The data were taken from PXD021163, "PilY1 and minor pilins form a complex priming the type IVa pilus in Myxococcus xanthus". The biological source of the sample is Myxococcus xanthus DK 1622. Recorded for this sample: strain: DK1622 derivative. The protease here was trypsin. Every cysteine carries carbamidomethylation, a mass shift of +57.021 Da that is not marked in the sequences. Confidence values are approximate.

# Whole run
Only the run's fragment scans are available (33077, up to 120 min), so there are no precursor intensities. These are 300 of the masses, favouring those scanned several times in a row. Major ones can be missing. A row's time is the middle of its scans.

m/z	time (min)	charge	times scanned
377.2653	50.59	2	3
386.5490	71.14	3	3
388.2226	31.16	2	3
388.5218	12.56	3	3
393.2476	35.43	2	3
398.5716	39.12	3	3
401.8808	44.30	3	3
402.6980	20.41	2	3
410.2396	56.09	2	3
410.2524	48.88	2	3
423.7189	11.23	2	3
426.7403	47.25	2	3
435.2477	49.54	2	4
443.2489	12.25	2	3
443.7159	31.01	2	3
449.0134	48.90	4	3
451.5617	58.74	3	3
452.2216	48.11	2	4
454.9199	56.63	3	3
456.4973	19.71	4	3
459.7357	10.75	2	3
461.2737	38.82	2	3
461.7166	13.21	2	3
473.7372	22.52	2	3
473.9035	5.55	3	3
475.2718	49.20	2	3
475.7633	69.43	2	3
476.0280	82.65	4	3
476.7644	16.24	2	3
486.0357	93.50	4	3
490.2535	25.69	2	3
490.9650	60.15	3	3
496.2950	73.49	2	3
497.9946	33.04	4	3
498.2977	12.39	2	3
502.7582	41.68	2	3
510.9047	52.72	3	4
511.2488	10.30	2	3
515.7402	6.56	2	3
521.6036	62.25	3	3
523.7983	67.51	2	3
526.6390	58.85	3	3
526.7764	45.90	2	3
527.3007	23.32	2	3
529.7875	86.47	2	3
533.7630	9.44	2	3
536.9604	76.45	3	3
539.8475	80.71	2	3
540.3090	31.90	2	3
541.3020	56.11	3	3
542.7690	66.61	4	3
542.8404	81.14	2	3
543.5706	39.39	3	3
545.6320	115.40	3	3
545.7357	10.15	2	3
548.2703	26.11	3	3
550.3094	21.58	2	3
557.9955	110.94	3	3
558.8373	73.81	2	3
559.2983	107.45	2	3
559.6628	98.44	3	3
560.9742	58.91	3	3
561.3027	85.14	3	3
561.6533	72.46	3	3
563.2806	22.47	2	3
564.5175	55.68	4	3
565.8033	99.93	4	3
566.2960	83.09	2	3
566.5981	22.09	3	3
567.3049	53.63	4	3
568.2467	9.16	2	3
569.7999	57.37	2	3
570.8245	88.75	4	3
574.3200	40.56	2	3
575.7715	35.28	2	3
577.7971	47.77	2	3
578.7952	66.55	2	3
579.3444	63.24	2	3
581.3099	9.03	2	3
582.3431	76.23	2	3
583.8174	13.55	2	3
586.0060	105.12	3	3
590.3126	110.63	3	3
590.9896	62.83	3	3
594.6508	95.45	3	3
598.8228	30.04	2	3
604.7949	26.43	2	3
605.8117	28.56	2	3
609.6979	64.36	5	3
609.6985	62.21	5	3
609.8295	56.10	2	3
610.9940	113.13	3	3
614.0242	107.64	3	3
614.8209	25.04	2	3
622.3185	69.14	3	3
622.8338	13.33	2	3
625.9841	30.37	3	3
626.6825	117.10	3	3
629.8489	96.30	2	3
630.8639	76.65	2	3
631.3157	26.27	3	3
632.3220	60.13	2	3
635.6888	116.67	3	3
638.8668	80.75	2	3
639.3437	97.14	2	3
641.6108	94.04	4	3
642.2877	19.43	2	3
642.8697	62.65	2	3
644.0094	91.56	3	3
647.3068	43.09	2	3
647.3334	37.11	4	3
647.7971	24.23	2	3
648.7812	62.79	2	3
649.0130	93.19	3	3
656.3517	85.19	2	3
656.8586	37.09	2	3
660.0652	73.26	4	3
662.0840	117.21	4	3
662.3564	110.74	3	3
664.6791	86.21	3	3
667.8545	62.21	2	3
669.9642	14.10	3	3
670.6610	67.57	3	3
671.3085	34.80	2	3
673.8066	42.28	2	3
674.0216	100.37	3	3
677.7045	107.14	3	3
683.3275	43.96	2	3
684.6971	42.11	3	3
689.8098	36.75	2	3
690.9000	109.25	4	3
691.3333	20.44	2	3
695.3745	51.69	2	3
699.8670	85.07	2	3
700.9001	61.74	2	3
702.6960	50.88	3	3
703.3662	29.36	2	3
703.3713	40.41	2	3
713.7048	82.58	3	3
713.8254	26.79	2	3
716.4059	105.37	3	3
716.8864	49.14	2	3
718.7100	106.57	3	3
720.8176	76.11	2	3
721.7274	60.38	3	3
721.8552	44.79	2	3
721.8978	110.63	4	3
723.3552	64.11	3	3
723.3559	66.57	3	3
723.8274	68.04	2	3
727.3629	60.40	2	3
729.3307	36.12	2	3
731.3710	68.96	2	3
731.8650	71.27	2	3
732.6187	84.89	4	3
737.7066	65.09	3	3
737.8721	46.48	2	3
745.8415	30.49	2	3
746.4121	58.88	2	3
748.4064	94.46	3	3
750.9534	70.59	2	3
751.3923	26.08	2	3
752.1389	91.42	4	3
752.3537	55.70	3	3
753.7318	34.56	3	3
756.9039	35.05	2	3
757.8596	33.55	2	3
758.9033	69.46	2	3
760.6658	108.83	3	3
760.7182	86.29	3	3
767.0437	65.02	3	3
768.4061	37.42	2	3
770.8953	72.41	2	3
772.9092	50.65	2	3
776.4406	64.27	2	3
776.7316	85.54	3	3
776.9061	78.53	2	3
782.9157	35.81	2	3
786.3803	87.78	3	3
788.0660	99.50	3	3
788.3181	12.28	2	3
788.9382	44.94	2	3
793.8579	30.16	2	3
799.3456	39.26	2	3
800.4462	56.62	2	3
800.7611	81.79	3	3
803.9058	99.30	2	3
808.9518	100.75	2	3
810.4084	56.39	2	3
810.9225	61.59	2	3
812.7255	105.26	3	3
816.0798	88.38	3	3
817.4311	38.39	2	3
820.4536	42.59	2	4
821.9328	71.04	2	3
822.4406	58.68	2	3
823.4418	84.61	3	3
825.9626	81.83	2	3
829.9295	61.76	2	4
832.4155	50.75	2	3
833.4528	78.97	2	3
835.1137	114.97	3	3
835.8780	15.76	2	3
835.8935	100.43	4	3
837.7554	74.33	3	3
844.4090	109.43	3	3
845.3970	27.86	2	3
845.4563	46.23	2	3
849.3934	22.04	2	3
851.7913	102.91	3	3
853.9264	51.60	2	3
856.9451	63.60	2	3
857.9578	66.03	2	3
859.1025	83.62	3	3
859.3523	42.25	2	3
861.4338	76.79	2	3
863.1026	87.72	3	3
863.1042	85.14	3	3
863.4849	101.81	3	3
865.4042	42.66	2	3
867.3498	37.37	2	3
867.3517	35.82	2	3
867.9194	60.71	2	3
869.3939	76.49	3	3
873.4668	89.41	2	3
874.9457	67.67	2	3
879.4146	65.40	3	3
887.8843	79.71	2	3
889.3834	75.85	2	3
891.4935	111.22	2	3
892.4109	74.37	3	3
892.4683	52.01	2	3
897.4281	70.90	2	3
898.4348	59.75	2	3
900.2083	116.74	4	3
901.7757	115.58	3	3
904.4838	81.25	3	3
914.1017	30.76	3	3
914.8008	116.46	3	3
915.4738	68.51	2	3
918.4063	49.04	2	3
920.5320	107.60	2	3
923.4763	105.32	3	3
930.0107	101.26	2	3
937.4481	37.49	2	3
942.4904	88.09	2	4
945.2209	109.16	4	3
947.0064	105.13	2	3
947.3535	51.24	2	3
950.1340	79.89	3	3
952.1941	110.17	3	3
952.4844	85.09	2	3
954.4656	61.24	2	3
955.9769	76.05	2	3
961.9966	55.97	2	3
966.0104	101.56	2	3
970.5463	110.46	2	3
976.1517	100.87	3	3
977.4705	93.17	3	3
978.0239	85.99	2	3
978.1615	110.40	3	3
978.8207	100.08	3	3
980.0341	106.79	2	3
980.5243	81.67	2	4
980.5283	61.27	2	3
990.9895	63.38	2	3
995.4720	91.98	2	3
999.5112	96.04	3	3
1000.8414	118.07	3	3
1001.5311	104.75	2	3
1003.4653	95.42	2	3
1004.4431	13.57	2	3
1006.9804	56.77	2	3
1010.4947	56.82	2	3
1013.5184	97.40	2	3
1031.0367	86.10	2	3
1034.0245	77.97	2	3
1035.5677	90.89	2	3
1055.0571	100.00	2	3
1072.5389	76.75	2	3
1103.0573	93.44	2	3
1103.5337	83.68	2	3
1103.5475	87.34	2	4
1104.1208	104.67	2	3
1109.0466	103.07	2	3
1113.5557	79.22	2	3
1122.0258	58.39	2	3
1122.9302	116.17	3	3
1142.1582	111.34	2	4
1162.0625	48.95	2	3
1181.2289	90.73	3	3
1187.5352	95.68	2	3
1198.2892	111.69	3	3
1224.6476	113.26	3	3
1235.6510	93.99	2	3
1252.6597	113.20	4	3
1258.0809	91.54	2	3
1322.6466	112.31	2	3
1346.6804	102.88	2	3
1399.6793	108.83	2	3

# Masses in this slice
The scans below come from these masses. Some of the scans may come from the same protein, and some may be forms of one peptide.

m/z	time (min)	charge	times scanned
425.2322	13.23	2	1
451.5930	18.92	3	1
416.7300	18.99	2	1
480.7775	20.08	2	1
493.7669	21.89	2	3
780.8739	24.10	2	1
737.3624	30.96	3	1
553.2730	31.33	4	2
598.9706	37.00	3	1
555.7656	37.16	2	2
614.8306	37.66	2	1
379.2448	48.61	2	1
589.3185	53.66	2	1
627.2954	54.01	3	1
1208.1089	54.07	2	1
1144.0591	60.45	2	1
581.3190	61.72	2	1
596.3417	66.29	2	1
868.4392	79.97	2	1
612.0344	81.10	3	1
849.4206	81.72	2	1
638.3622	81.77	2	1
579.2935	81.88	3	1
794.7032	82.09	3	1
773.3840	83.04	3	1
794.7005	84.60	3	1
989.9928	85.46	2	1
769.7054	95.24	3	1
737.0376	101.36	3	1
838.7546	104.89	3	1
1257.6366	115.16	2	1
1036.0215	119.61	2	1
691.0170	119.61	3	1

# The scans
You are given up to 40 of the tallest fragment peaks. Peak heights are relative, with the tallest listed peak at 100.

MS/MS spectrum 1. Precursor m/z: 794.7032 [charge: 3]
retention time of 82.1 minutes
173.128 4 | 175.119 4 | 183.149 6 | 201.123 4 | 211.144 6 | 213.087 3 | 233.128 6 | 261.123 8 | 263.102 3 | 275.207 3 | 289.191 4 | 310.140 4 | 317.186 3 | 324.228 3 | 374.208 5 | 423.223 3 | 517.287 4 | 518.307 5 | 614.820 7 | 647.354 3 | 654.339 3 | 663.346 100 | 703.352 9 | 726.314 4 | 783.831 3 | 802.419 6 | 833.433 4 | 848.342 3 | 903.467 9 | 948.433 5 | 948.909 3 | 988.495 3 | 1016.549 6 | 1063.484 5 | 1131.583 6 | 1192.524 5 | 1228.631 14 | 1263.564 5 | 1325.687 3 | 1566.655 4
Proposed peptide: YPIISIEDGMAEDDWEGWKK, confident, 99%
Protein: Enolase (eno, Q1D401)
Explained peaks: b2 (261.123), a2 (233.128), y4 (518.307), b3 (374.208), y9 (1192.524), y10 (1263.564), y8 (1063.484), y6 (833.433), y13 (1566.655), y12++ (726.314), y14++ (848.342), internal PII (324.228), y5 (647.354), y2 (275.207), b9 (988.495), y13++ (783.831)
Further peaks fit a co-eluting peptide: FDPPDLTVGEWGVR (2+), giving y1 (175.119), b2 (263.102), y4 (517.287), y6 (703.352), y7 (802.419), y8 (903.467), y9 (1016.549), y10 (1131.583), y11 (1228.631), y12 (1325.687)

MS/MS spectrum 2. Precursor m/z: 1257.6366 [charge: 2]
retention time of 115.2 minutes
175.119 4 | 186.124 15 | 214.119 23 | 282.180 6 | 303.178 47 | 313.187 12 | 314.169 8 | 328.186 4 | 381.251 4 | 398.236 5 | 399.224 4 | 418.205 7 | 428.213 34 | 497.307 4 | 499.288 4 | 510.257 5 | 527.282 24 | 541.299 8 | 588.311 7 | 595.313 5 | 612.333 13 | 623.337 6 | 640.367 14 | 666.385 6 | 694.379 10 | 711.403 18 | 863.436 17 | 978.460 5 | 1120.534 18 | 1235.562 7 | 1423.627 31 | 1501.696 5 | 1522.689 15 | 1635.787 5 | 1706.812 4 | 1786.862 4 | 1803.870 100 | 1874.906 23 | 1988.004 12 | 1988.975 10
Proposed peptide: NVVDVLAPALVGMDAADQFAVDQR, confident, 99%
Protein: Enolase (eno, Q1D401)
Explained peaks: y17 (1803.870), y2 (303.178), b4 (428.213), y13 (1423.627), b5 (527.282), b2 (214.119), y18 (1874.906), y10 (1120.534), b7 (711.403), y7 (863.436), a2 (186.124), y14 (1522.689), b6 (640.367), y19 (1988.004), b3 (313.187), b7-NH3 (694.379), internal VVD (314.169), y3 (418.205), y11 (1235.562), y5 (588.311), internal LAP (282.180), b6-NH3 (623.337), y15 (1635.787), b5-NH3 (510.257), y8 (978.460), a5 (499.288), internal DVL (328.186), internal VLAP (381.251), y1 (175.119), internal DVLA (399.224), y16 (1706.812)

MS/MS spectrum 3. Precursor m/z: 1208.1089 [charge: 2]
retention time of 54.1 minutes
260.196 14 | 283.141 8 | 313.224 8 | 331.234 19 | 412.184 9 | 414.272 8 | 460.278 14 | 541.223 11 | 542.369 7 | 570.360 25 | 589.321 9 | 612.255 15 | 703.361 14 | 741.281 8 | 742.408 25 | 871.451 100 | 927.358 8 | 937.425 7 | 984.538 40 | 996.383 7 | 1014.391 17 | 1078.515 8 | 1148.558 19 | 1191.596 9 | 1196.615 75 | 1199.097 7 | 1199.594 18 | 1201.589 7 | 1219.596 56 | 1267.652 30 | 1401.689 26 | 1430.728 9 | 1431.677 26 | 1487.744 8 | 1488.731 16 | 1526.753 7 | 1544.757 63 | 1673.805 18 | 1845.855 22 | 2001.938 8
Proposed peptide: KLATGVGDEGGYAPDLPANEEALK, confident, 99%
Protein: Enolase (eno, Q1D401)
Explained peaks: b9 (871.451), y11 (1196.615), b16 (1544.757), b13 (1219.596), y9 (984.538), y12 (1267.652), b15 (1431.677), b6 (570.360), b8 (742.408), y18 (1845.855), b12 (1148.558), y3 (331.234), prec-NH3++ (1199.594), y16 (1673.805), y4 (460.278), y6 (703.361), y2 (260.196), internal PANEE (541.223), internal PANE (412.184), y5 (589.321), y13 (1430.728), a13 (1191.596), b4 (414.272), y20 (2001.938), internal PAN (283.141), b3 (313.224), y14 (1487.744), b22++ (1078.515), prec-H2O++ (1199.097), b13-H2O (1201.589), b16-H2O (1526.753), a6 (542.369)

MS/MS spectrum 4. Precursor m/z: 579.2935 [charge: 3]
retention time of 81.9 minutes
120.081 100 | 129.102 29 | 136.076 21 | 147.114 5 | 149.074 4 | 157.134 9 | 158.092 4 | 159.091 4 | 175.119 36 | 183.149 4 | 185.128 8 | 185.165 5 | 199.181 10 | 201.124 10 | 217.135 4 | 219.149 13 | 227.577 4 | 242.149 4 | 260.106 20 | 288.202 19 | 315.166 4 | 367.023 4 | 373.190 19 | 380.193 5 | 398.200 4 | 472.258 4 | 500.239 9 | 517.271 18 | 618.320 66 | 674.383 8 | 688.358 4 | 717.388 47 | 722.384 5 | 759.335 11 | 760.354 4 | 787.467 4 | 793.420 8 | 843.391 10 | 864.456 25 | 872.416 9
Proposed peptide: MQLVGDDLFVTNVER, confident, 99%
Protein: Enolase (eno, Q1D401)
Explained peaks: immonium F (120.081), y5 (618.320), y6 (717.388), y1 (175.119), y7 (864.456), b2 (260.106), b3 (373.190), y4 (517.271), b7 (759.335), internal VT (201.124), b8 (872.416), y1-NH3 (158.092), b4 (472.258), internal QL (242.149), internal VTN (315.166)

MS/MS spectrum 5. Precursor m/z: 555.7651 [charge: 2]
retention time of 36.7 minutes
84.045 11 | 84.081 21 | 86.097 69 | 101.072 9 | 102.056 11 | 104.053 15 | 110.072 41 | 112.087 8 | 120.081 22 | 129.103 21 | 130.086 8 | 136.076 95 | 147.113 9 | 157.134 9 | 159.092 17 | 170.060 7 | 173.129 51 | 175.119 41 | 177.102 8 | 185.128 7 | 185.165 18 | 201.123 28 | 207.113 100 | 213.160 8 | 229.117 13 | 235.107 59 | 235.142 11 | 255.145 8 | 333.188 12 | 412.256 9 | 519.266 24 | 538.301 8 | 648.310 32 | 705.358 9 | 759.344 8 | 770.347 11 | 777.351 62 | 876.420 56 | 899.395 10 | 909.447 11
Proposed peptide: AYVEEWSAR, confident, 99%
Protein: Tetratricopeptide repeat protein (MXAN_0945, Q1DDR7)
Explained peaks: a2 (207.113), immonium Y (136.076), y6 (777.351), b2 (235.107), y7 (876.420), y1 (175.119), y5 (648.310), internal VE-CO (201.123), y4 (519.266), immonium W (159.092), internal VE (229.117), y3 (333.188), immonium E-H2O (84.045), immonium E (102.056), y6-H2O (759.344), immonium R-NH3 (112.087)

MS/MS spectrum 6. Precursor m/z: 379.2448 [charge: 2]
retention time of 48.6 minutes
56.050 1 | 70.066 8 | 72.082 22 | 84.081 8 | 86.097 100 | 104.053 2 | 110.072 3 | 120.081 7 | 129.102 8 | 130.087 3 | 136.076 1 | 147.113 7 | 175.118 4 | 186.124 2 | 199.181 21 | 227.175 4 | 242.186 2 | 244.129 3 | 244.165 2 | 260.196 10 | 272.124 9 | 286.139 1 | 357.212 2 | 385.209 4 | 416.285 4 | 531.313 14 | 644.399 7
Proposed peptide: LLDGVLK, confident, 98%
Protein: Tetratricopeptide repeat protein (MXAN_0945, Q1DDR7)
Explained peaks: immonium L/I (86.097), immonium V (72.082), a2 (199.181), y5 (531.313), y2 (260.196), internal DGV (272.124), y1-H2O (129.102), immonium K-NH3 (84.081), y6 (644.399), y1 (147.113), y4 (416.285), b2 (227.175), internal LDGV (385.209), y1-NH3 (130.087), y2-H2O (242.186), internal LDG (286.139)

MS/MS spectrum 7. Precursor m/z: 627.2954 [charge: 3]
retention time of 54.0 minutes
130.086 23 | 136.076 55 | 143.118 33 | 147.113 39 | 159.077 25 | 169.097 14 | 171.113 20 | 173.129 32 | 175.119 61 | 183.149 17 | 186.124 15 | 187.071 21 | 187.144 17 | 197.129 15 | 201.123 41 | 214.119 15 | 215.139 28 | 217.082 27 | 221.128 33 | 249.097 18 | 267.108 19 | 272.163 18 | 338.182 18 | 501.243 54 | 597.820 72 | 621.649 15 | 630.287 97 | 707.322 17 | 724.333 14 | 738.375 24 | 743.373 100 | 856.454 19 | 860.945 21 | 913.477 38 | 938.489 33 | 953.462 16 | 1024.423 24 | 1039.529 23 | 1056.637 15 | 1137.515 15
Proposed peptide: GEGKEYDSTGLLEYYR, confident, 99%
Protein: Enolase (eno, Q1D401)
Explained peaks: y5 (743.373), y4 (630.287), y1 (175.119), immonium Y (136.076), y3 (501.243), y7 (913.477), internal GL-CO (143.118), a2 (159.077), b10 (1024.423), b2 (187.071), internal GL (171.113), y6 (856.454), y2 (338.182), internal GK (186.124), b11 (1137.515)

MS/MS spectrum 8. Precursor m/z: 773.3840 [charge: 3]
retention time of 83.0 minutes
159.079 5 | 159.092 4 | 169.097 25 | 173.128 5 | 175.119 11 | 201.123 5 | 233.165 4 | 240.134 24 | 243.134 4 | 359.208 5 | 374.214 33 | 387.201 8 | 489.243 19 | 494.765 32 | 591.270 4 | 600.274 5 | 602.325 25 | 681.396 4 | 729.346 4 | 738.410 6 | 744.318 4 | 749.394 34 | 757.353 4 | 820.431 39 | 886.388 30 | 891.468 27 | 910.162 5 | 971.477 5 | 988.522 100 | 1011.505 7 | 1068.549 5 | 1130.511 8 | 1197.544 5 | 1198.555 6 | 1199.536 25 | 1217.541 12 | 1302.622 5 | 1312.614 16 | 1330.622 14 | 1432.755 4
Proposed peptide: AASTTTSHEPFSLPAAFIDAGAR, confident, 99%
Protein: Tetratricopeptide repeat protein (MXAN_0945, Q1DDR7)
Explained peaks: y10 (988.522), y8 (820.431), y7 (749.394), y4 (374.214), y10++ (494.765), b9 (886.388), y9 (891.468), internal PA (169.097), b12-H2O (1199.536), y6 (602.325), internal PAA (240.134), y5 (489.243), b13-H2O (1312.614), b13 (1330.622), b12 (1217.541), y1 (175.119), internal PAAF (387.201), b11 (1130.511), b12-H2O++ (600.274), internal SL-CO (173.128), internal SL (201.123), y14 (1432.755), b8 (757.353)

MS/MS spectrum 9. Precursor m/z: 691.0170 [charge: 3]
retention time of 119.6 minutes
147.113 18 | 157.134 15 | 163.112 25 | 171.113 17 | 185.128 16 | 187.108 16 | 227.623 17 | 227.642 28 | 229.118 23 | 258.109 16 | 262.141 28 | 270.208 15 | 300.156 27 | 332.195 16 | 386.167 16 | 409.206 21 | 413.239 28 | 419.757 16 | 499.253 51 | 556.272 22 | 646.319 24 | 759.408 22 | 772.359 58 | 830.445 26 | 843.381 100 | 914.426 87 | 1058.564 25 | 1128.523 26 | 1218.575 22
Proposed peptide: AGEQLFLALDVAASEFFDK, confident, 99%
Protein: Enolase (eno, Q1D401)
Explained peaks: y7 (843.381), y8 (914.426), y6 (772.359), b5 (499.253), internal LALD (413.239), y2 (262.141), internal ALD (300.156), y10 (1128.523), b8 (830.445), b10 (1058.564), b6 (646.319), internal LD (229.118), b7 (759.408), y4 (556.272), y3 (409.206), y1 (147.113), internal VA (171.113), b4 (386.167), internal LA (185.128), internal FLA (332.195), b3 (258.109), internal LA-CO (157.134)

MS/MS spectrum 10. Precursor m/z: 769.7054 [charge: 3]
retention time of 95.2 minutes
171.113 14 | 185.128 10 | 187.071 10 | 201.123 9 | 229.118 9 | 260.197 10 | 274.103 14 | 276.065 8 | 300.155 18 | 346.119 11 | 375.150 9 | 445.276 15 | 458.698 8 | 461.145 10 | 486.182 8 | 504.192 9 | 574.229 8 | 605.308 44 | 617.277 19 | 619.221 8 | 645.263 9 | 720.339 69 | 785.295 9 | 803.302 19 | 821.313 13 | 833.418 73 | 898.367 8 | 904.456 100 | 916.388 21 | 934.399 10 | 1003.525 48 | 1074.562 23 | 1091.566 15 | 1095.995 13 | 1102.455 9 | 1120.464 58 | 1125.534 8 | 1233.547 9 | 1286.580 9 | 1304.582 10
Proposed peptide: SGETEDTTIADLAVALDCGQIK, confident, 99%
Protein: Enolase (eno, Q1D401)
Explained peaks: y8 (904.456), y7 (833.418), y6 (720.339), b11 (1120.464), y9 (1003.525), y5 (605.308), y10 (1074.562), b9-H2O (916.388), b8-H2O (803.302), internal IAD (300.155), y4 (445.276), b3 (274.103), internal AV (171.113), b8 (821.313), internal CGQ (346.119), internal DCGQ (461.145), b9 (934.399), b13 (1304.582), internal IA (185.128), y2 (260.197), internal GE (187.071), b11-H2O (1102.455), b5 (504.192), internal DL-CO (201.123), b4 (375.150), internal DL (229.118), b12 (1233.547), b13-H2O (1286.580), b6 (619.221), internal DC (276.065), b5-H2O (486.182)

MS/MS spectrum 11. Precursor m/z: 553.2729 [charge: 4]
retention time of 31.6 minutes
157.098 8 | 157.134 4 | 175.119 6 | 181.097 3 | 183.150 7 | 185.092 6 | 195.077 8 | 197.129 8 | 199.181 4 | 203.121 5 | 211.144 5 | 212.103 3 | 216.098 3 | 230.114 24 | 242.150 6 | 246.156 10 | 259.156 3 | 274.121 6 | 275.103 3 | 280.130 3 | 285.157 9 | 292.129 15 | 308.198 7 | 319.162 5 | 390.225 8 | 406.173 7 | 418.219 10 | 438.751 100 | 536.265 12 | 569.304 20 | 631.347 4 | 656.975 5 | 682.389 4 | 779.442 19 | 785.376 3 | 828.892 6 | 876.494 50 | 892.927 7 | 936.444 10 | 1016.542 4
Proposed peptide: AAVPSGASTGEHEAIELRDGDK, probable, 90%
Protein: Enolase (eno, Q1D401)
Explained peaks: y18++ (936.444), y17++ (892.927), b3 (242.150), y15++ (828.892), y19+++ (656.975), y3 (319.162), y9 (1016.542), y14++ (785.376)
Further peaks fit a co-eluting peptide: TQPPLPPEAR (2+), giving y1 (175.119), b2 (230.114), y2 (246.156), y5 (569.304), y6 (682.389), y7 (779.442), y8 (876.494)

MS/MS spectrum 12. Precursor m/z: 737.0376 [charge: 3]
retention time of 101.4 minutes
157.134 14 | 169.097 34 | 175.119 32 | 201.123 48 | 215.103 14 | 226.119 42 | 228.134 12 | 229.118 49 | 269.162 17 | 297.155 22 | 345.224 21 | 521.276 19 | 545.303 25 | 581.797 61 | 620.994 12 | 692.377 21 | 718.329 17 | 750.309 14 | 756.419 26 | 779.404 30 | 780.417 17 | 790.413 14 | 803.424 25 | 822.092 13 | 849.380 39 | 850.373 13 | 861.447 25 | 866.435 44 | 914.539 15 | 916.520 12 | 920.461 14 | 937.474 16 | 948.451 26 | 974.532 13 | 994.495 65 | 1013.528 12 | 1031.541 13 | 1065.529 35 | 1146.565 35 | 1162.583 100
Proposed peptide: VDVQEFMVVPAGASSFAEGLR, confident, 99%
Protein: Enolase (eno, Q1D401)
Explained peaks: y12 (1162.583), y10 (994.495), y12++ (581.797), y8 (866.435), internal PAG (226.119), b7 (849.380), y11 (1065.529), internal PA (169.097), y1 (175.119), y7 (779.404), b8 (948.451), y5 (545.303), internal PAGA (297.155), y6 (692.377), y3 (345.224), y9 (937.474), b2 (215.103), internal VQ (228.134)

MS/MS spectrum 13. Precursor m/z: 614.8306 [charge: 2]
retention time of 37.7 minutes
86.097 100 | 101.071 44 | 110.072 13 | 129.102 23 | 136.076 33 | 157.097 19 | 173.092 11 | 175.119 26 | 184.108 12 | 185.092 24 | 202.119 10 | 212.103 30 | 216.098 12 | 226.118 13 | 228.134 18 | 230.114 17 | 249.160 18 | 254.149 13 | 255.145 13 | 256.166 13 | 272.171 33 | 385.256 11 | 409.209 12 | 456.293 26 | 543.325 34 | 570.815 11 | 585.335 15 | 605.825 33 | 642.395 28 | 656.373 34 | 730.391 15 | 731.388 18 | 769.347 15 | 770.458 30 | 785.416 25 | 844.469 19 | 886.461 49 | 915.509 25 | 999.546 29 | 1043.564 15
Proposed peptide: QTITEAEALPR, confident, 99%
Protein: Tetratricopeptide repeat protein (MXAN_0945, Q1DDR7)
Explained peaks: immonium L/I (86.097), y8 (886.461), a1 (101.071), y6 (656.373), prec-H2O++ (605.825), y2 (272.171), b2-H2O (212.103), y9 (999.546), y1 (175.119), y4 (456.293), y7 (785.416), b2 (230.114), y5 (585.335), y2-NH3 (255.145), y3 (385.256), a2 (202.119)

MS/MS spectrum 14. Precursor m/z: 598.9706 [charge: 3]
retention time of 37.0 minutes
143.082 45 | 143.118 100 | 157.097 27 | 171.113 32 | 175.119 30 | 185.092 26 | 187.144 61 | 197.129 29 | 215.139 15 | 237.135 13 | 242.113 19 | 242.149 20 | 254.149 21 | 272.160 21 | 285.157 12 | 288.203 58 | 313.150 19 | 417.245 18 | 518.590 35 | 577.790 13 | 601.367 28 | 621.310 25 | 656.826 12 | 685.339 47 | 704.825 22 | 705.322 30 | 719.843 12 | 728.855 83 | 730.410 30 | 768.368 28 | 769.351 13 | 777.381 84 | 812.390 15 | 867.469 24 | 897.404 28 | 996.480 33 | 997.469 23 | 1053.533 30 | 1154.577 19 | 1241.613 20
Compared with scan 11, this peptide measures about 415.17 Da lighter. Recurring here: that scan's b3. Moved by the same mass, divided by the ion's charge: that scan's y9 to 601.367 (y5 here), y14++ to 577.790 (y10++ here), y15++ to 621.310 (y11++ here), y17++ to 685.339 (y13++ here), y18++ to 728.855 (y14++ here).
Proposed peptide: AAVPSGASTGEHEAIELR, confident, 99%
Protein: Enolase (eno, Q1D401)
Explained peaks: internal AV-CO (143.118), y15++ (777.381), y14++ (728.855), y2 (288.203), y13++ (685.339), b2 (143.082), y15+++ (518.590), internal AV (171.113), y6 (730.410), y9 (1053.533), y1 (175.119), internal VP (197.129), y5 (601.367), internal PS-CO (157.097), internal PS (185.092), y11++ (621.310), y7 (867.469), y11 (1241.613), b3 (242.149), y10 (1154.577), internal PSG (242.113), internal PSGA (313.150), y3 (417.245), y10++ (577.790), y12++ (656.826), y14-H2O++ (719.843)

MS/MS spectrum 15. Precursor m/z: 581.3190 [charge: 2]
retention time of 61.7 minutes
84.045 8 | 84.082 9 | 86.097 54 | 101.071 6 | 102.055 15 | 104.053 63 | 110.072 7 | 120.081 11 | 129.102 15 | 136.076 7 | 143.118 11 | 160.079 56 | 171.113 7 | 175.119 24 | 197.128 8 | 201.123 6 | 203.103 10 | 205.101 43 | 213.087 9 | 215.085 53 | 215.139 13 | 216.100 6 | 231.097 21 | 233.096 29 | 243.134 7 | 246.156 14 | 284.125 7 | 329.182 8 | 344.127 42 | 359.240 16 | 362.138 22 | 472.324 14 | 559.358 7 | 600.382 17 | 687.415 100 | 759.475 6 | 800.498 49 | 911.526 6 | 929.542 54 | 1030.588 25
Proposed peptide: MTEISQILAR, confident, 99%
Protein: Enolase (eno, Q1D401)
Explained peaks: y6 (687.415), immonium M (104.053), immonium L/I (86.097), y8 (929.542), b2-H2O (215.085), y7 (800.498), a2 (205.101), b3-H2O (344.127), b2 (233.096), y9 (1030.588), y1 (175.119), b3 (362.138), internal TE (231.097), y5 (600.382), y3 (359.240), immonium E (102.055), y2 (246.156), y4 (472.324), internal EI-CO (215.139), internal TE-CO (203.103), internal TE-H2O (213.087), internal ISQ (329.182), immonium E-H2O (84.045), internal EI (243.134), internal IS (201.123), y8-H2O (911.526), immonium Q (101.071), internal SQ (216.100)

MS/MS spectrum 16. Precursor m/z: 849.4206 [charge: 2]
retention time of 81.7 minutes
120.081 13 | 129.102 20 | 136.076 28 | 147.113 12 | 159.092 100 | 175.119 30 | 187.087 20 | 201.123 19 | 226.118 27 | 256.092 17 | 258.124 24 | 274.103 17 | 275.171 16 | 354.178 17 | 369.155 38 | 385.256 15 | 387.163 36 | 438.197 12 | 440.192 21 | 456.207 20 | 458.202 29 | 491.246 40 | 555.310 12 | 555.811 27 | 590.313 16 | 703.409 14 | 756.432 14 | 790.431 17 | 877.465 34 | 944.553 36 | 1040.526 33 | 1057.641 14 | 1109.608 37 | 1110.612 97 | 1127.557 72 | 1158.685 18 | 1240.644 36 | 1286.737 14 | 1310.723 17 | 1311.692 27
Proposed peptide: EAWALSYSSLVTDAGK, confident, 99%
Protein: Tetratricopeptide repeat protein (MXAN_0945, Q1DDR7)
Explained peaks: immonium W (159.092), y11 (1127.557), y5 (491.246), b3-H2O (369.155), b3 (387.163), y12 (1240.644), y9 (877.465), y10 (1040.526), b4 (458.202), immonium Y (136.076), y13 (1311.692), internal AW (258.124), b4-H2O (440.192), y1-H2O (129.102), internal LS (201.123), y8 (790.431), y6 (590.313), y3 (275.171), y7 (703.409), y1 (147.113)

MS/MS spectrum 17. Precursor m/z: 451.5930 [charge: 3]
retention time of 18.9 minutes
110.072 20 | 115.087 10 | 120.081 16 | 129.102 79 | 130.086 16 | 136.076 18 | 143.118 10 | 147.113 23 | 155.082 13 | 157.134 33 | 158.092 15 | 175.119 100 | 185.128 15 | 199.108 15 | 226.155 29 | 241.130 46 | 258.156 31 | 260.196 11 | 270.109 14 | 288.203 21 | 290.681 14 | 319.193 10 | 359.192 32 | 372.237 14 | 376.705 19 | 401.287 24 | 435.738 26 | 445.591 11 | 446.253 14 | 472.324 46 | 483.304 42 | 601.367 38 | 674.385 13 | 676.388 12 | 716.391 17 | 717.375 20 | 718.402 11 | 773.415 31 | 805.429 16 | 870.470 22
Proposed peptide: TRPKPGDEALLR, confident, 99%
Protein: Tetratricopeptide repeat protein (MXAN_0945, Q1DDR7)
Explained peaks: y1 (175.119), b2-NH3 (241.130), y4 (472.324), b4 (483.304), y5 (601.367), internal AL-CO (157.134), y7 (773.415), b2 (258.156), internal PK (226.155), y8++ (435.738), y3 (401.287), y8 (870.470), y2 (288.203), b7++ (376.705), y6 (716.391), internal AL (185.128), y1-NH3 (158.092), internal PGD (270.109), b5++ (290.681), internal PG (155.082), prec-H2O+++ (445.591), b6++ (319.193)

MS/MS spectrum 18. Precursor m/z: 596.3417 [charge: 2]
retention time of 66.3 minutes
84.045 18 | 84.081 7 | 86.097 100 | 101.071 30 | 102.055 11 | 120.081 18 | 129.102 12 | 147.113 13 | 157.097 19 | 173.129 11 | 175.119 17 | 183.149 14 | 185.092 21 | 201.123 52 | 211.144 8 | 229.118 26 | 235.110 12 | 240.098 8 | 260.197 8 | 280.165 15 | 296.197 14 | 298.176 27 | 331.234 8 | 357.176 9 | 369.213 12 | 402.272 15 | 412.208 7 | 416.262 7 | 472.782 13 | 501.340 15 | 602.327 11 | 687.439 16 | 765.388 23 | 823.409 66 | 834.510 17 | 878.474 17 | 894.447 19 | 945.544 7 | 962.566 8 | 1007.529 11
Proposed peptide: LSILYADLQR, confident, 98%
Protein: Tetratricopeptide repeat protein (MXAN_0945, Q1DDR7)
Explained peaks: immonium L/I (86.097), b2 (201.123), immonium Q (101.071), y6 (765.388), immonium Q-NH3 (84.045), y1 (175.119), y7 (878.474), b3-H2O (296.197), y5 (602.327), a2 (173.129), y3 (416.262)
Further peaks fit a co-eluting peptide: VEQFSVVAALK (2+), giving y1 (147.113), b2 (229.118), y2 (260.197), y3 (331.234), b3 (357.176), y4 (402.272), y5 (501.340), y7 (687.439), y8 (834.510), y9 (962.566)

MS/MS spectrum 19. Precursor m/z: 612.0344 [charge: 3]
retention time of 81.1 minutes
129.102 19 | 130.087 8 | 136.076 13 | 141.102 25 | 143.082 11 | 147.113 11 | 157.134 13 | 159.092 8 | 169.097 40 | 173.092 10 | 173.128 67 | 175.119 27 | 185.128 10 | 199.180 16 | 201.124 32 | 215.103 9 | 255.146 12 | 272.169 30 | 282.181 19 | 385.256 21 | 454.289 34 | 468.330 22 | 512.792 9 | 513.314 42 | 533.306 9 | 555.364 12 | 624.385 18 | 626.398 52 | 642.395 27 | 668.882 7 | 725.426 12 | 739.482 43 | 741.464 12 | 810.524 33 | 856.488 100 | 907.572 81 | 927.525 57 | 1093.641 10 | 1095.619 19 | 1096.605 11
Proposed peptide: RLVVSSVDAPALLQLPR, confident, 99%
Protein: Tetratricopeptide repeat protein (MXAN_0945, Q1DDR7)
Explained peaks: b8 (856.488), y8 (907.572), b9 (927.525), y5 (626.398), y6 (739.482), y4 (513.314), internal AP (169.097), y8++ (454.289), y7 (810.524), y2 (272.169), b6 (642.395), y1 (175.119), internal AP-CO (141.102), b4 (468.330), y3 (385.256), internal PAL (282.181), b11 (1095.619), b6-H2O (624.385), internal AL-CO (157.134), y2-NH3 (255.146), b7 (741.464), b14++ (725.426), b5 (555.364), internal AL (185.128), y10 (1093.641), internal VD (215.103), b10++ (512.792)

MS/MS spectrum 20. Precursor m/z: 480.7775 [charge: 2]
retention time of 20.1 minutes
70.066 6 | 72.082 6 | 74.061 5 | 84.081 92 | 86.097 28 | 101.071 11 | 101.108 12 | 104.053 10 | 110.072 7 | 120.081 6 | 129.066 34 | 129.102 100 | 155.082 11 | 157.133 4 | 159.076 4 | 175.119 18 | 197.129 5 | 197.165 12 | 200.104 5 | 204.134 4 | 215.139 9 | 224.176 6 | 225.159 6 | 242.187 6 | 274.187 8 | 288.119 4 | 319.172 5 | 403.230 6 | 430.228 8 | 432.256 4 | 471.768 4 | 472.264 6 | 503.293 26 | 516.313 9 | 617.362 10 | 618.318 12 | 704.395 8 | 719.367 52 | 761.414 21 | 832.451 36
Proposed peptide: KLTDALGSR, confident, 99%
Protein: Enolase (eno, Q1D401)
Explained peaks: immonium K-NH3 (84.081), y7 (719.367), y8 (832.451), immonium L/I (86.097), y5 (503.293), y1 (175.119), y6 (618.318), a1 (101.108), prec-NH3++ (472.264), b2 (242.187), b2-H2O (224.176), b2-NH3 (225.159), y3 (319.172), immonium T (74.061), internal TDA (288.119), y4 (432.256), prec-H2O++ (471.768)

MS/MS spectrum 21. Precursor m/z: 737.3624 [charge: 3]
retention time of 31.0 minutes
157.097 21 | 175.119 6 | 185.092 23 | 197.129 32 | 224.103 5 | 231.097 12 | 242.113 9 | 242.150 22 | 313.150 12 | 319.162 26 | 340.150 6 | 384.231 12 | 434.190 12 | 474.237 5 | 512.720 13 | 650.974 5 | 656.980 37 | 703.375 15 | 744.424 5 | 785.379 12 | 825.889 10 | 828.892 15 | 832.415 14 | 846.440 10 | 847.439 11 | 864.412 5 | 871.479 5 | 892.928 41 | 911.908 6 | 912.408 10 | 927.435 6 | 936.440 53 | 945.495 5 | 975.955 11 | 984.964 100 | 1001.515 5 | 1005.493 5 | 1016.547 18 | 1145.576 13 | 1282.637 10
Same neutral mass as scan 11, in a different charge state. Shared peaks include that scan's b3, y3, y9, y14++, y15++, y17++, y18++ and y19+++.
Proposed peptide: AAVPSGASTGEHEAIELRDGDK, confident, 99%
Protein: Enolase (eno, Q1D401)
Explained peaks: y19++ (984.964), y18++ (936.440), y17++ (892.928), y19+++ (656.980), internal VP (197.129), y3 (319.162), internal PS (185.092), b3 (242.150), internal PS-CO (157.097), y9 (1016.547), y6 (703.375), y15++ (828.892), y7 (832.415), y10 (1145.576), internal PSGA (313.150), y14++ (785.379), y4 (434.190), y19-H2O++ (975.955), y11 (1282.637), internal PSG (242.113), y18-H2O++ (927.435), y8 (945.495), y16++ (864.412), internal PSG-H2O (224.103)

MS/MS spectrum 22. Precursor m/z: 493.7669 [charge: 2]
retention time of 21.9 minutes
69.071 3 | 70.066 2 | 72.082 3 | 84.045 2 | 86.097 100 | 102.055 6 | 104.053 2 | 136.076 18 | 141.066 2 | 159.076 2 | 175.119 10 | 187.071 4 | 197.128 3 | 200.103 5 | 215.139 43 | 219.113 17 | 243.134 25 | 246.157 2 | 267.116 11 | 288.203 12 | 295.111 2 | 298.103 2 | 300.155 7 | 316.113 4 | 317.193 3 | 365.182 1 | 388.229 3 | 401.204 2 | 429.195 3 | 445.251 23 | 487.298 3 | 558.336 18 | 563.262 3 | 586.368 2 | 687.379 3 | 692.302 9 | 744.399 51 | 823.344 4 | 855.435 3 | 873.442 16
Proposed peptide: IEGELGAAAR, confident, 99%
Protein: Enolase (eno, Q1D401)
Explained peaks: immonium L/I (86.097), y8 (744.399), a2 (215.139), b2 (243.134), y5 (445.251), y6 (558.336), y9 (873.442), y1 (175.119), b3 (300.155), immonium E (102.055), internal GAA (200.103), internal EG (187.071), internal EGE (316.113), y9-H2O (855.435), y3 (317.193), y4 (388.229), b4 (429.195), y7 (687.379), internal EG-CO (159.076), internal EGE-H2O (298.103), a4 (401.204), y2 (246.157), immonium E-H2O (84.045)

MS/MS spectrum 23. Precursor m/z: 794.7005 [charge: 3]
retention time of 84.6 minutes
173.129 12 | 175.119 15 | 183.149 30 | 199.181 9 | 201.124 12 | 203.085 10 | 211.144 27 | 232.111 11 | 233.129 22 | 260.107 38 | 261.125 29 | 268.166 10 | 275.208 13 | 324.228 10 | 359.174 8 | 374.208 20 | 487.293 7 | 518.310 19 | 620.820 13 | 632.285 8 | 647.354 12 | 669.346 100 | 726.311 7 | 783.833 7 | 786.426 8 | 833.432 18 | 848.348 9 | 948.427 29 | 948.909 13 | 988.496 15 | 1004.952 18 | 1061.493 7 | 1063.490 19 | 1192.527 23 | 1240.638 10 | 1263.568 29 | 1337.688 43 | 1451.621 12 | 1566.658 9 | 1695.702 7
Same precursor as scan 1, but 3 min later. Recurring here: scan 1's y6, y8, y9, y10, y12++, y13, y13++ and y14++.
Proposed peptide: YPIISIEDGMAEDDWEGWKK, confident, 99%
Protein: Enolase (eno, Q1D401)
Explained peaks: internal PI-CO (183.149), y10 (1263.568), b2 (261.125), internal PI (211.144), y9 (1192.527), a2 (233.129), b3 (374.208), y4 (518.310), y8 (1063.490), y6 (833.432), y17++ (1004.952), b9 (988.496), y2 (275.208), internal IS-CO (173.129), internal IS (201.124), y5 (647.354), y12 (1451.621), internal PII (324.228), internal MA (203.085), y14++ (848.348), y13 (1566.658), y10++ (632.285), y14 (1695.702), y12++ (726.311), b4 (487.293), y13++ (783.833), y18++ (1061.493)
Further peaks fit a co-eluting peptide: VCVQDDGVGIPPDELHLVFDR (3+), giving y1 (175.119), b2 (260.107), b3 (359.174), y6 (786.426), y10 (1240.638), y11 (1337.688)

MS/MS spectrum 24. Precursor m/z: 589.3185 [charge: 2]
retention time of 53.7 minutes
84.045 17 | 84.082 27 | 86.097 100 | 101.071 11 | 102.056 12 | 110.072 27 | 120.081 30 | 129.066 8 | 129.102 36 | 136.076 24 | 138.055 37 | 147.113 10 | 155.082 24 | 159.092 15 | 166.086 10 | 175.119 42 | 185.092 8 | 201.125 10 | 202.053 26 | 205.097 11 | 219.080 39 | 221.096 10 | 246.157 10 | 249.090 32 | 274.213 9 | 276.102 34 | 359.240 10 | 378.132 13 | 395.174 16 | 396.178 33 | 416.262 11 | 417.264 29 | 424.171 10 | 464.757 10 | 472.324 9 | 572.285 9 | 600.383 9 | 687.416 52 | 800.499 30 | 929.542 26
Relative to scan 15, the neutral mass is about 16.00 Da heavier. The peaks in common include that scan's y1, y2, y3, y4, y5, y6, y7 and y8. Moved by the same mass: that scan's b2 to 249.090, b3 to 378.132.
Proposed peptide: M[Oxidation]TEISQILAR, confident, 99%
Protein: Enolase (eno, Q1D401)
Explained peaks: immonium L/I (86.097), y6 (687.416), y1 (175.119), b2 (249.090), y7 (800.499), y8 (929.542), immonium E-H2O (84.045), b3 (378.132), immonium E (102.056), immonium Q (101.071), a2 (221.096), y3 (359.240), y2 (246.157), y4 (472.324), y5 (600.383), b2-CH4SO (185.092)

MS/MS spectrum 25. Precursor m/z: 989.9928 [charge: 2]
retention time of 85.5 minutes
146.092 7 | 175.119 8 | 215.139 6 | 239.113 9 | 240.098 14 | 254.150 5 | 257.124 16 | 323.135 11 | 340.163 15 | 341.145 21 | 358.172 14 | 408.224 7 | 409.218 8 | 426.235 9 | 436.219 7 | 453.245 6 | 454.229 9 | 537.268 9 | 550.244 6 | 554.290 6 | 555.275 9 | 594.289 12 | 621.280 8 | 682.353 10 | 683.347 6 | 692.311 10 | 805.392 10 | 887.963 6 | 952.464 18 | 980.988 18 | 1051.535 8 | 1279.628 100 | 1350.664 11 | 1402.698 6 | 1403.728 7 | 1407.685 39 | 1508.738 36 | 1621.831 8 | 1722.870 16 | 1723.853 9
Proposed peptide: QQTLTGAPMVFLAACSAGR, confident, 99%
Protein: Tetratricopeptide repeat protein (MXAN_0945, Q1DDR7)
Explained peaks: y12 (1279.628), y14 (1407.685), y15 (1508.738), b3-NH3 (341.145), y9 (952.464), prec-H2O++ (980.988), b2 (257.124), y17 (1722.870), b3-H2O (340.163), b3 (358.172), b2-NH3 (240.098), y13 (1350.664), b7-H2O (682.353), y8 (805.392), y7 (692.311), b4-NH3 (454.229), b2-H2O (239.113), b5-NH3 (555.275), y16 (1621.831), y6 (621.280), y1 (175.119), y10 (1051.535), b5-H2O (554.290), b4-H2O (453.245), y5 (550.244), internal TL (215.139)

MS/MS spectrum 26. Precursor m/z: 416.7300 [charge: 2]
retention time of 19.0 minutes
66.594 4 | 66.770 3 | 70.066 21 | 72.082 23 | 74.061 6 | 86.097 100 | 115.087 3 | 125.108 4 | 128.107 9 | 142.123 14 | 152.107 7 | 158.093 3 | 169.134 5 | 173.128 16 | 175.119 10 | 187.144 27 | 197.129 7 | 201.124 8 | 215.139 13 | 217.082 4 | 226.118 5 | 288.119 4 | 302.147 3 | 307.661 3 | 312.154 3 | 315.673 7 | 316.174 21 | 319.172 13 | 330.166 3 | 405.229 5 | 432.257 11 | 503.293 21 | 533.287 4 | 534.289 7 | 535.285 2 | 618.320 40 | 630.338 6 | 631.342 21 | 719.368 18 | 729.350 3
Compared with scan 20, this peptide measures about 128.09 Da lighter. Shared peaks include scan 20's y1, y3, y4, y5, y6 and y7.
Proposed peptide: LTDALGSR, confident, 99%
Protein: Enolase (eno, Q1D401)
Explained peaks: immonium L/I (86.097), y6 (618.320), a2 (187.144), y5 (503.293), y7 (719.368), b2 (215.139), y3 (319.172), y4 (432.257), y1 (175.119), b2-H2O (197.129), immonium T (74.061), internal TDA (288.119), internal TD (217.082), y3-NH3 (302.147), b3-H2O (312.154), y1-NH3 (158.093), b3 (330.166)

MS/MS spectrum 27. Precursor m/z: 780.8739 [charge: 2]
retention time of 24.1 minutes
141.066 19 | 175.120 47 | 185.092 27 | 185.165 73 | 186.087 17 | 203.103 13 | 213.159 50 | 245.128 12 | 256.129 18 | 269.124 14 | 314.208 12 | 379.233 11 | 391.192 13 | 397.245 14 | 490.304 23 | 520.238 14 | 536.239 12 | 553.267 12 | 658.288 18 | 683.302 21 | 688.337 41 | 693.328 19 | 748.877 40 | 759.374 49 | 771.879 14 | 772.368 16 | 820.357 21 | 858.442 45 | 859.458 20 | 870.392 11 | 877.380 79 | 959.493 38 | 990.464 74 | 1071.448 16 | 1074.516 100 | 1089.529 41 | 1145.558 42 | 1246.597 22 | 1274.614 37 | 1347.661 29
Proposed peptide: GTQGQVLGHYETDR, confident, 99%
Protein: Tetratricopeptide repeat protein (MXAN_0945, Q1DDR7)
Explained peaks: y7 (877.380), y8 (990.464), y1 (175.120), y9 (1089.529), y11 (1274.614), y5 (683.302), y6 (820.357), b2-H2O (141.066), y12-NH3++ (693.328), prec-NH3++ (772.368), y4 (520.238), b3-H2O (269.124), prec-H2O++ (771.879), y3 (391.192), b6-H2O (553.267)
Further peaks fit a co-eluting peptide: LVTTADTVAGQEAQR (2+), giving b2 (213.159), b3 (314.208), y6 (688.337), y7 (759.374), y8 (858.442), y9 (959.493), y10 (1074.516), y11 (1145.558), y12 (1246.597)

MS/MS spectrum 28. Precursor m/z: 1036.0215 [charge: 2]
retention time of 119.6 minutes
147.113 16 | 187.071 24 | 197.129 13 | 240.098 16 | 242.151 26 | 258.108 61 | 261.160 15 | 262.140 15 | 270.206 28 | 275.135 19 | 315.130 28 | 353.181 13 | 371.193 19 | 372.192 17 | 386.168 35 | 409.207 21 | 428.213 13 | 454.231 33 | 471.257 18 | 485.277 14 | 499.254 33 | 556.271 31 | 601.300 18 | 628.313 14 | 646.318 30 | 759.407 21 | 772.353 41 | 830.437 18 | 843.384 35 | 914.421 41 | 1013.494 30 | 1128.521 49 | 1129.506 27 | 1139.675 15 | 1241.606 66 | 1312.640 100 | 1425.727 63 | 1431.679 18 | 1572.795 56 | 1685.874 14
The same neutral mass as scan 9, in a different charge state and at about the same time. The peaks in common include that scan's y1, y2, y3, y4, y6, y7, y8 and y10.
Proposed peptide: AGEQLFLALDVAASEFFDK, confident, 99%
Protein: Enolase (eno, Q1D401)
Explained peaks: y12 (1312.640), y11 (1241.606), y13 (1425.727), b3 (258.108), y14 (1572.795), y10 (1128.521), y6 (772.353), y8 (914.421), y7 (843.384), b4 (386.168), b5 (499.254), y4 (556.271), y9 (1013.494), b6 (646.318), internal GEQ (315.130), internal QL (242.151), internal GE (187.071), b7 (759.407), y3 (409.207), internal EQL (371.193), a5 (471.257), b8 (830.437), b3-H2O (240.098), y1 (147.113), y2 (262.140), internal LF (261.160), b6-H2O (628.313), y15 (1685.874), internal EQL-H2O (353.181), internal GEQL (428.213)

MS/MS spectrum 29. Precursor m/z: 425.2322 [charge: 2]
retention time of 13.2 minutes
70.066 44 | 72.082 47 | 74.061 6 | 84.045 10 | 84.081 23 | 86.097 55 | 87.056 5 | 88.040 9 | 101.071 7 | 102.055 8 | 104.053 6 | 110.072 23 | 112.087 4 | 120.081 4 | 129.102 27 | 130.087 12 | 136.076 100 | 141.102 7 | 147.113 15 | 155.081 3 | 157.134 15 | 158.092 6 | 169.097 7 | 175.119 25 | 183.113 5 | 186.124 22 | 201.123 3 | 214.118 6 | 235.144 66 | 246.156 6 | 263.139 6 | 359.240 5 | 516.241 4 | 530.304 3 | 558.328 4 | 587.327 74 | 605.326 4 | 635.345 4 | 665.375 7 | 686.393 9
Proposed peptide: YVGGVQAR, confident, 99%
Protein: Enolase (eno, Q1D401)
Explained peaks: immonium Y (136.076), y6 (587.327), a2 (235.144), immonium V (72.082), y1 (175.119), immonium Q-NH3 (84.045), y7 (686.393), immonium Q (101.071), b2 (263.139), y1-NH3 (158.092), internal VGG (214.118), y2 (246.156), immonium R-NH3 (112.087), y5 (530.304)

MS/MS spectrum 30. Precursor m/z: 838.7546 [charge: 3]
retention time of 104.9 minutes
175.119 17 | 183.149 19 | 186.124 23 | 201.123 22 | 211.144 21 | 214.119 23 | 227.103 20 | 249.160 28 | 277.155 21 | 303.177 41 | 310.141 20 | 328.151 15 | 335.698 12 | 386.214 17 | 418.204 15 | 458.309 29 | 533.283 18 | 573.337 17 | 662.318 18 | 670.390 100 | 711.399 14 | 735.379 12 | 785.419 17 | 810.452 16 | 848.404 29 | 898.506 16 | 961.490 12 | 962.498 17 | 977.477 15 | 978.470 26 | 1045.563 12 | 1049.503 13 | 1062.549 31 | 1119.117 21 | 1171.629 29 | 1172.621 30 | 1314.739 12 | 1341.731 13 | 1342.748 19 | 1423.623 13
The same neutral mass as scan 2, at another charge, but 10 min earlier. Shared peaks include scan 2's b2, b7, y1, y2, y3, y8 and y13.
Proposed peptide: NVVDVLAPALVGMDAADQFAVDQR, probable, 90%
Protein: Enolase (eno, Q1D401)
Explained peaks: y2 (303.177), y8 (978.470), a2 (186.124), b2 (214.119), y1 (175.119), y3 (418.204), b7 (711.399), y13 (1423.623), y9 (1049.503), y6 (735.379)
Further peaks fit a co-eluting peptide: YLITQRPPTASLPLLWEFPGGR (3+), giving b2 (277.155), y4 (386.214), y5 (533.283), y7 (848.404), y8 (961.490), y10 (1171.629)

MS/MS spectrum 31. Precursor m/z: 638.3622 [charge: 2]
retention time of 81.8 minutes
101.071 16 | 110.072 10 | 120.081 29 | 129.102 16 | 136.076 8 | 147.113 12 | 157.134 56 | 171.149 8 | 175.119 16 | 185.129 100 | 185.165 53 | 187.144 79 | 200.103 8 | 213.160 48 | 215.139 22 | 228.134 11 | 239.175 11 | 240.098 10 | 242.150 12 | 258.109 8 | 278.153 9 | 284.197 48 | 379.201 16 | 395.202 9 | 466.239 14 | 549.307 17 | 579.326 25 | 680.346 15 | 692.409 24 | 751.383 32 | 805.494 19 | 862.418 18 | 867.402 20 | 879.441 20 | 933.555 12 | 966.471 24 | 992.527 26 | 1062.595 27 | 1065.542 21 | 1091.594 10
Proposed peptide: ALVLQAMGLTMK, confident, 99%
Protein: Tetratricopeptide repeat protein (MXAN_0945, Q1DDR7)
Explained peaks: b2 (185.129), a2 (157.134), internal LV-CO (185.165), b3 (284.197), internal LV (213.160), y7 (751.383), y9 (992.527), y8 (879.441), y8-NH3 (862.418), y5 (549.307), immonium Q (101.071), y1-H2O (129.102), y3 (379.201), y6 (680.346), internal LQ (242.150), y1 (147.113), y10 (1091.594), y2 (278.153), internal QA (200.103)
Further peaks fit a co-eluting peptide: TIEQLILAGYR (2+), giving y1 (175.119), b2 (215.139), y3 (395.202), y4 (466.239), y5 (579.326), y6 (692.409), y7 (805.494), y8 (933.555), y9 (1062.595)

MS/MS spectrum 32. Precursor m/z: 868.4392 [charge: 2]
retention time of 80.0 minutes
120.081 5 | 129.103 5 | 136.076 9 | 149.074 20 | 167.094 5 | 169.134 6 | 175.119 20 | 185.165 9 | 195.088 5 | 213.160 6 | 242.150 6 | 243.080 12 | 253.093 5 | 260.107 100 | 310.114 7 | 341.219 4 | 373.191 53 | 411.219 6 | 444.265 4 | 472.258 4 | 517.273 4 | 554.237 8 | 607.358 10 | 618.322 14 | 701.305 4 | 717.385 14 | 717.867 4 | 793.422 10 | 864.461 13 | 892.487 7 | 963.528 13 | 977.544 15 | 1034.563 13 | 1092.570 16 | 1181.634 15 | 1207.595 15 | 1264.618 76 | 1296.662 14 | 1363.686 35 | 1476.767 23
The same neutral mass as scan 4, in a different charge state, but 2 min earlier. Recurring here: that scan's b2, b3, b4, y1, y4, y5, y6 and y7.
Proposed peptide: MQLVGDDLFVTNVER, confident, 99%
Protein: Enolase (eno, Q1D401)
Explained peaks: b2 (260.107), y11 (1264.618), b3 (373.191), y12 (1363.686), y13 (1476.767), y1 (175.119), y9 (1092.570), y8 (977.544), y10 (1207.595), y5 (618.322), y6 (717.385), y7 (864.461), b2-NH3 (243.080), internal LV-CO (185.165), internal QL (242.150), internal LV (213.160), immonium F (120.081), internal QLV (341.219), y4 (517.273), b4 (472.258), a4 (444.265)

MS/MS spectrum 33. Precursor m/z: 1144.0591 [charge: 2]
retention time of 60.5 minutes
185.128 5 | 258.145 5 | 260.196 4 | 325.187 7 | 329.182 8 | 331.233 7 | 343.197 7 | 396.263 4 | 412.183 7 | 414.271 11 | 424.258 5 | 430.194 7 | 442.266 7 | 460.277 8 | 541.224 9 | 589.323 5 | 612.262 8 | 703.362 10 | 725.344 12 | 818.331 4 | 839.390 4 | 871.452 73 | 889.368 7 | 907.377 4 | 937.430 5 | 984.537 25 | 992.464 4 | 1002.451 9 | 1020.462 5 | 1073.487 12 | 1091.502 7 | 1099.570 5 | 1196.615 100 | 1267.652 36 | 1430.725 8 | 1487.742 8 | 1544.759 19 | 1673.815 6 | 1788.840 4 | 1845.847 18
Compared with scan 3, this peptide measures about 128.10 Da lighter. Recurring here: that scan's y6, y9, y11, y12, y13, y14, y16 and y18. Shifted by that mass: that scan's b3 to 185.128 (b2 here), b6 to 442.266 (b5 here), b12 to 1020.462 (b11 here), b13 to 1091.502 (b12 here).
Proposed peptide: LATGVGDEGGYAPDLPANEEALK, confident, 99%
Protein: Enolase (eno, Q1D401)
Explained peaks: y11 (1196.615), y8 (871.452), y12 (1267.652), y9 (984.537), y15 (1544.759), y18 (1845.847), b8-H2O (725.344), b12-H2O (1073.487), a5 (414.271), y6 (703.362), internal PANEE (541.224), b11-H2O (1002.451), internal PANEEA (612.262), internal ATGV (329.182), y14 (1487.742), y4 (460.277), y13 (1430.725), b5 (442.266), b12 (1091.502), y3 (331.233), b4 (343.197), internal PANE (412.183), b4-H2O (325.187), y16 (1673.815), y5 (589.323), y10 (1099.570), b5-H2O (424.258), b11 (1020.462), b2 (185.128), internal TGV (258.145), y2 (260.196), b10-H2O (839.390), y20-H2O++ (992.464), y17 (1788.840)

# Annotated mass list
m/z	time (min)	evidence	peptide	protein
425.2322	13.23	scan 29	YVGGVQAR	eno
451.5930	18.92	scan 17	TRPKPGDEALLR	Tetratricopeptide repeat protein (Q1DDR7)
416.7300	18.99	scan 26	LTDALGSR	eno
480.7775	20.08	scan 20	KLTDALGSR	eno
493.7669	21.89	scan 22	IEGELGAAAR	eno
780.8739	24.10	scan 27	GTQGQVLGHYETDR	Tetratricopeptide repeat protein (Q1DDR7)
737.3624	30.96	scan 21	AAVPSGASTGEHEAIELRDGDK	eno
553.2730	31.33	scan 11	AAVPSGASTGEHEAIELRDGDK	eno
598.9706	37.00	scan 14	AAVPSGASTGEHEAIELR	eno
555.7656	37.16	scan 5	AYVEEWSAR	Tetratricopeptide repeat protein (Q1DDR7)
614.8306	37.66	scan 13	QTITEAEALPR	Tetratricopeptide repeat protein (Q1DDR7)
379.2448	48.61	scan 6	LLDGVLK	Tetratricopeptide repeat protein (Q1DDR7)
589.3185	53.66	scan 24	M[Oxidation]TEISQILAR	eno
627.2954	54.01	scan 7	GEGKEYDSTGLLEYYR	eno
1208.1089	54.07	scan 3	KLATGVGDEGGYAPDLPANEEALK	eno
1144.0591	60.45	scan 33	LATGVGDEGGYAPDLPANEEALK	eno
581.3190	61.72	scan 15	MTEISQILAR	eno
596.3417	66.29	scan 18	LSILYADLQR	Tetratricopeptide repeat protein (Q1DDR7)
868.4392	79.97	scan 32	MQLVGDDLFVTNVER	eno
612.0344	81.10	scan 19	RLVVSSVDAPALLQLPR	Tetratricopeptide repeat protein (Q1DDR7)
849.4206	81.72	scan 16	EAWALSYSSLVTDAGK	Tetratricopeptide repeat protein (Q1DDR7)
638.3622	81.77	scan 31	ALVLQAMGLTMK	Tetratricopeptide repeat protein (Q1DDR7)
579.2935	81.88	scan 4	MQLVGDDLFVTNVER	eno
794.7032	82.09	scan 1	YPIISIEDGMAEDDWEGWKK	eno
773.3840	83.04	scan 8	AASTTTSHEPFSLPAAFIDAGAR	Tetratricopeptide repeat protein (Q1DDR7)
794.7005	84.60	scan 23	YPIISIEDGMAEDDWEGWKK	eno
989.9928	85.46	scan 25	QQTLTGAPMVFLAACSAGR	Tetratricopeptide repeat protein (Q1DDR7)
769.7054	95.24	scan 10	SGETEDTTIADLAVALDCGQIK	eno
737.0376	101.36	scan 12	VDVQEFMVVPAGASSFAEGLR	eno
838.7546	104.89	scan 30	NVVDVLAPALVGMDAADQFAVDQR	eno
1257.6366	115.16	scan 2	NVVDVLAPALVGMDAADQFAVDQR	eno
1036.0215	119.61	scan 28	AGEQLFLALDVAASEFFDK	eno
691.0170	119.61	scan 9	AGEQLFLALDVAASEFFDK	eno

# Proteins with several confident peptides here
- Scans 1, 2, 3, 4, 7, 9, 10, 11, 12, 14, 15, 20, 21, 22, 23, 24, 26, 28, 29, 30, 32 and 33: 16 peptides of Enolase (eno, Q1D401). These scans cover residues 1-10, 35-56, 70-93, 133-140, 160-180, 197-220, 233-251, 260-275, 281-323, 369-390 and 409-418 of its 432 residues.
- Scans 5, 6, 8, 13, 16, 17, 18, 19, 25, 27 and 31: 11 peptides of Tetratricopeptide repeat protein (MXAN_0945, Q1DDR7). These scans cover residues 142-148, 161-172, 402-411, 457-465, 519-530, 571-581, 588-603, 643-656, 722-738 and 813-854 of its 914 residues.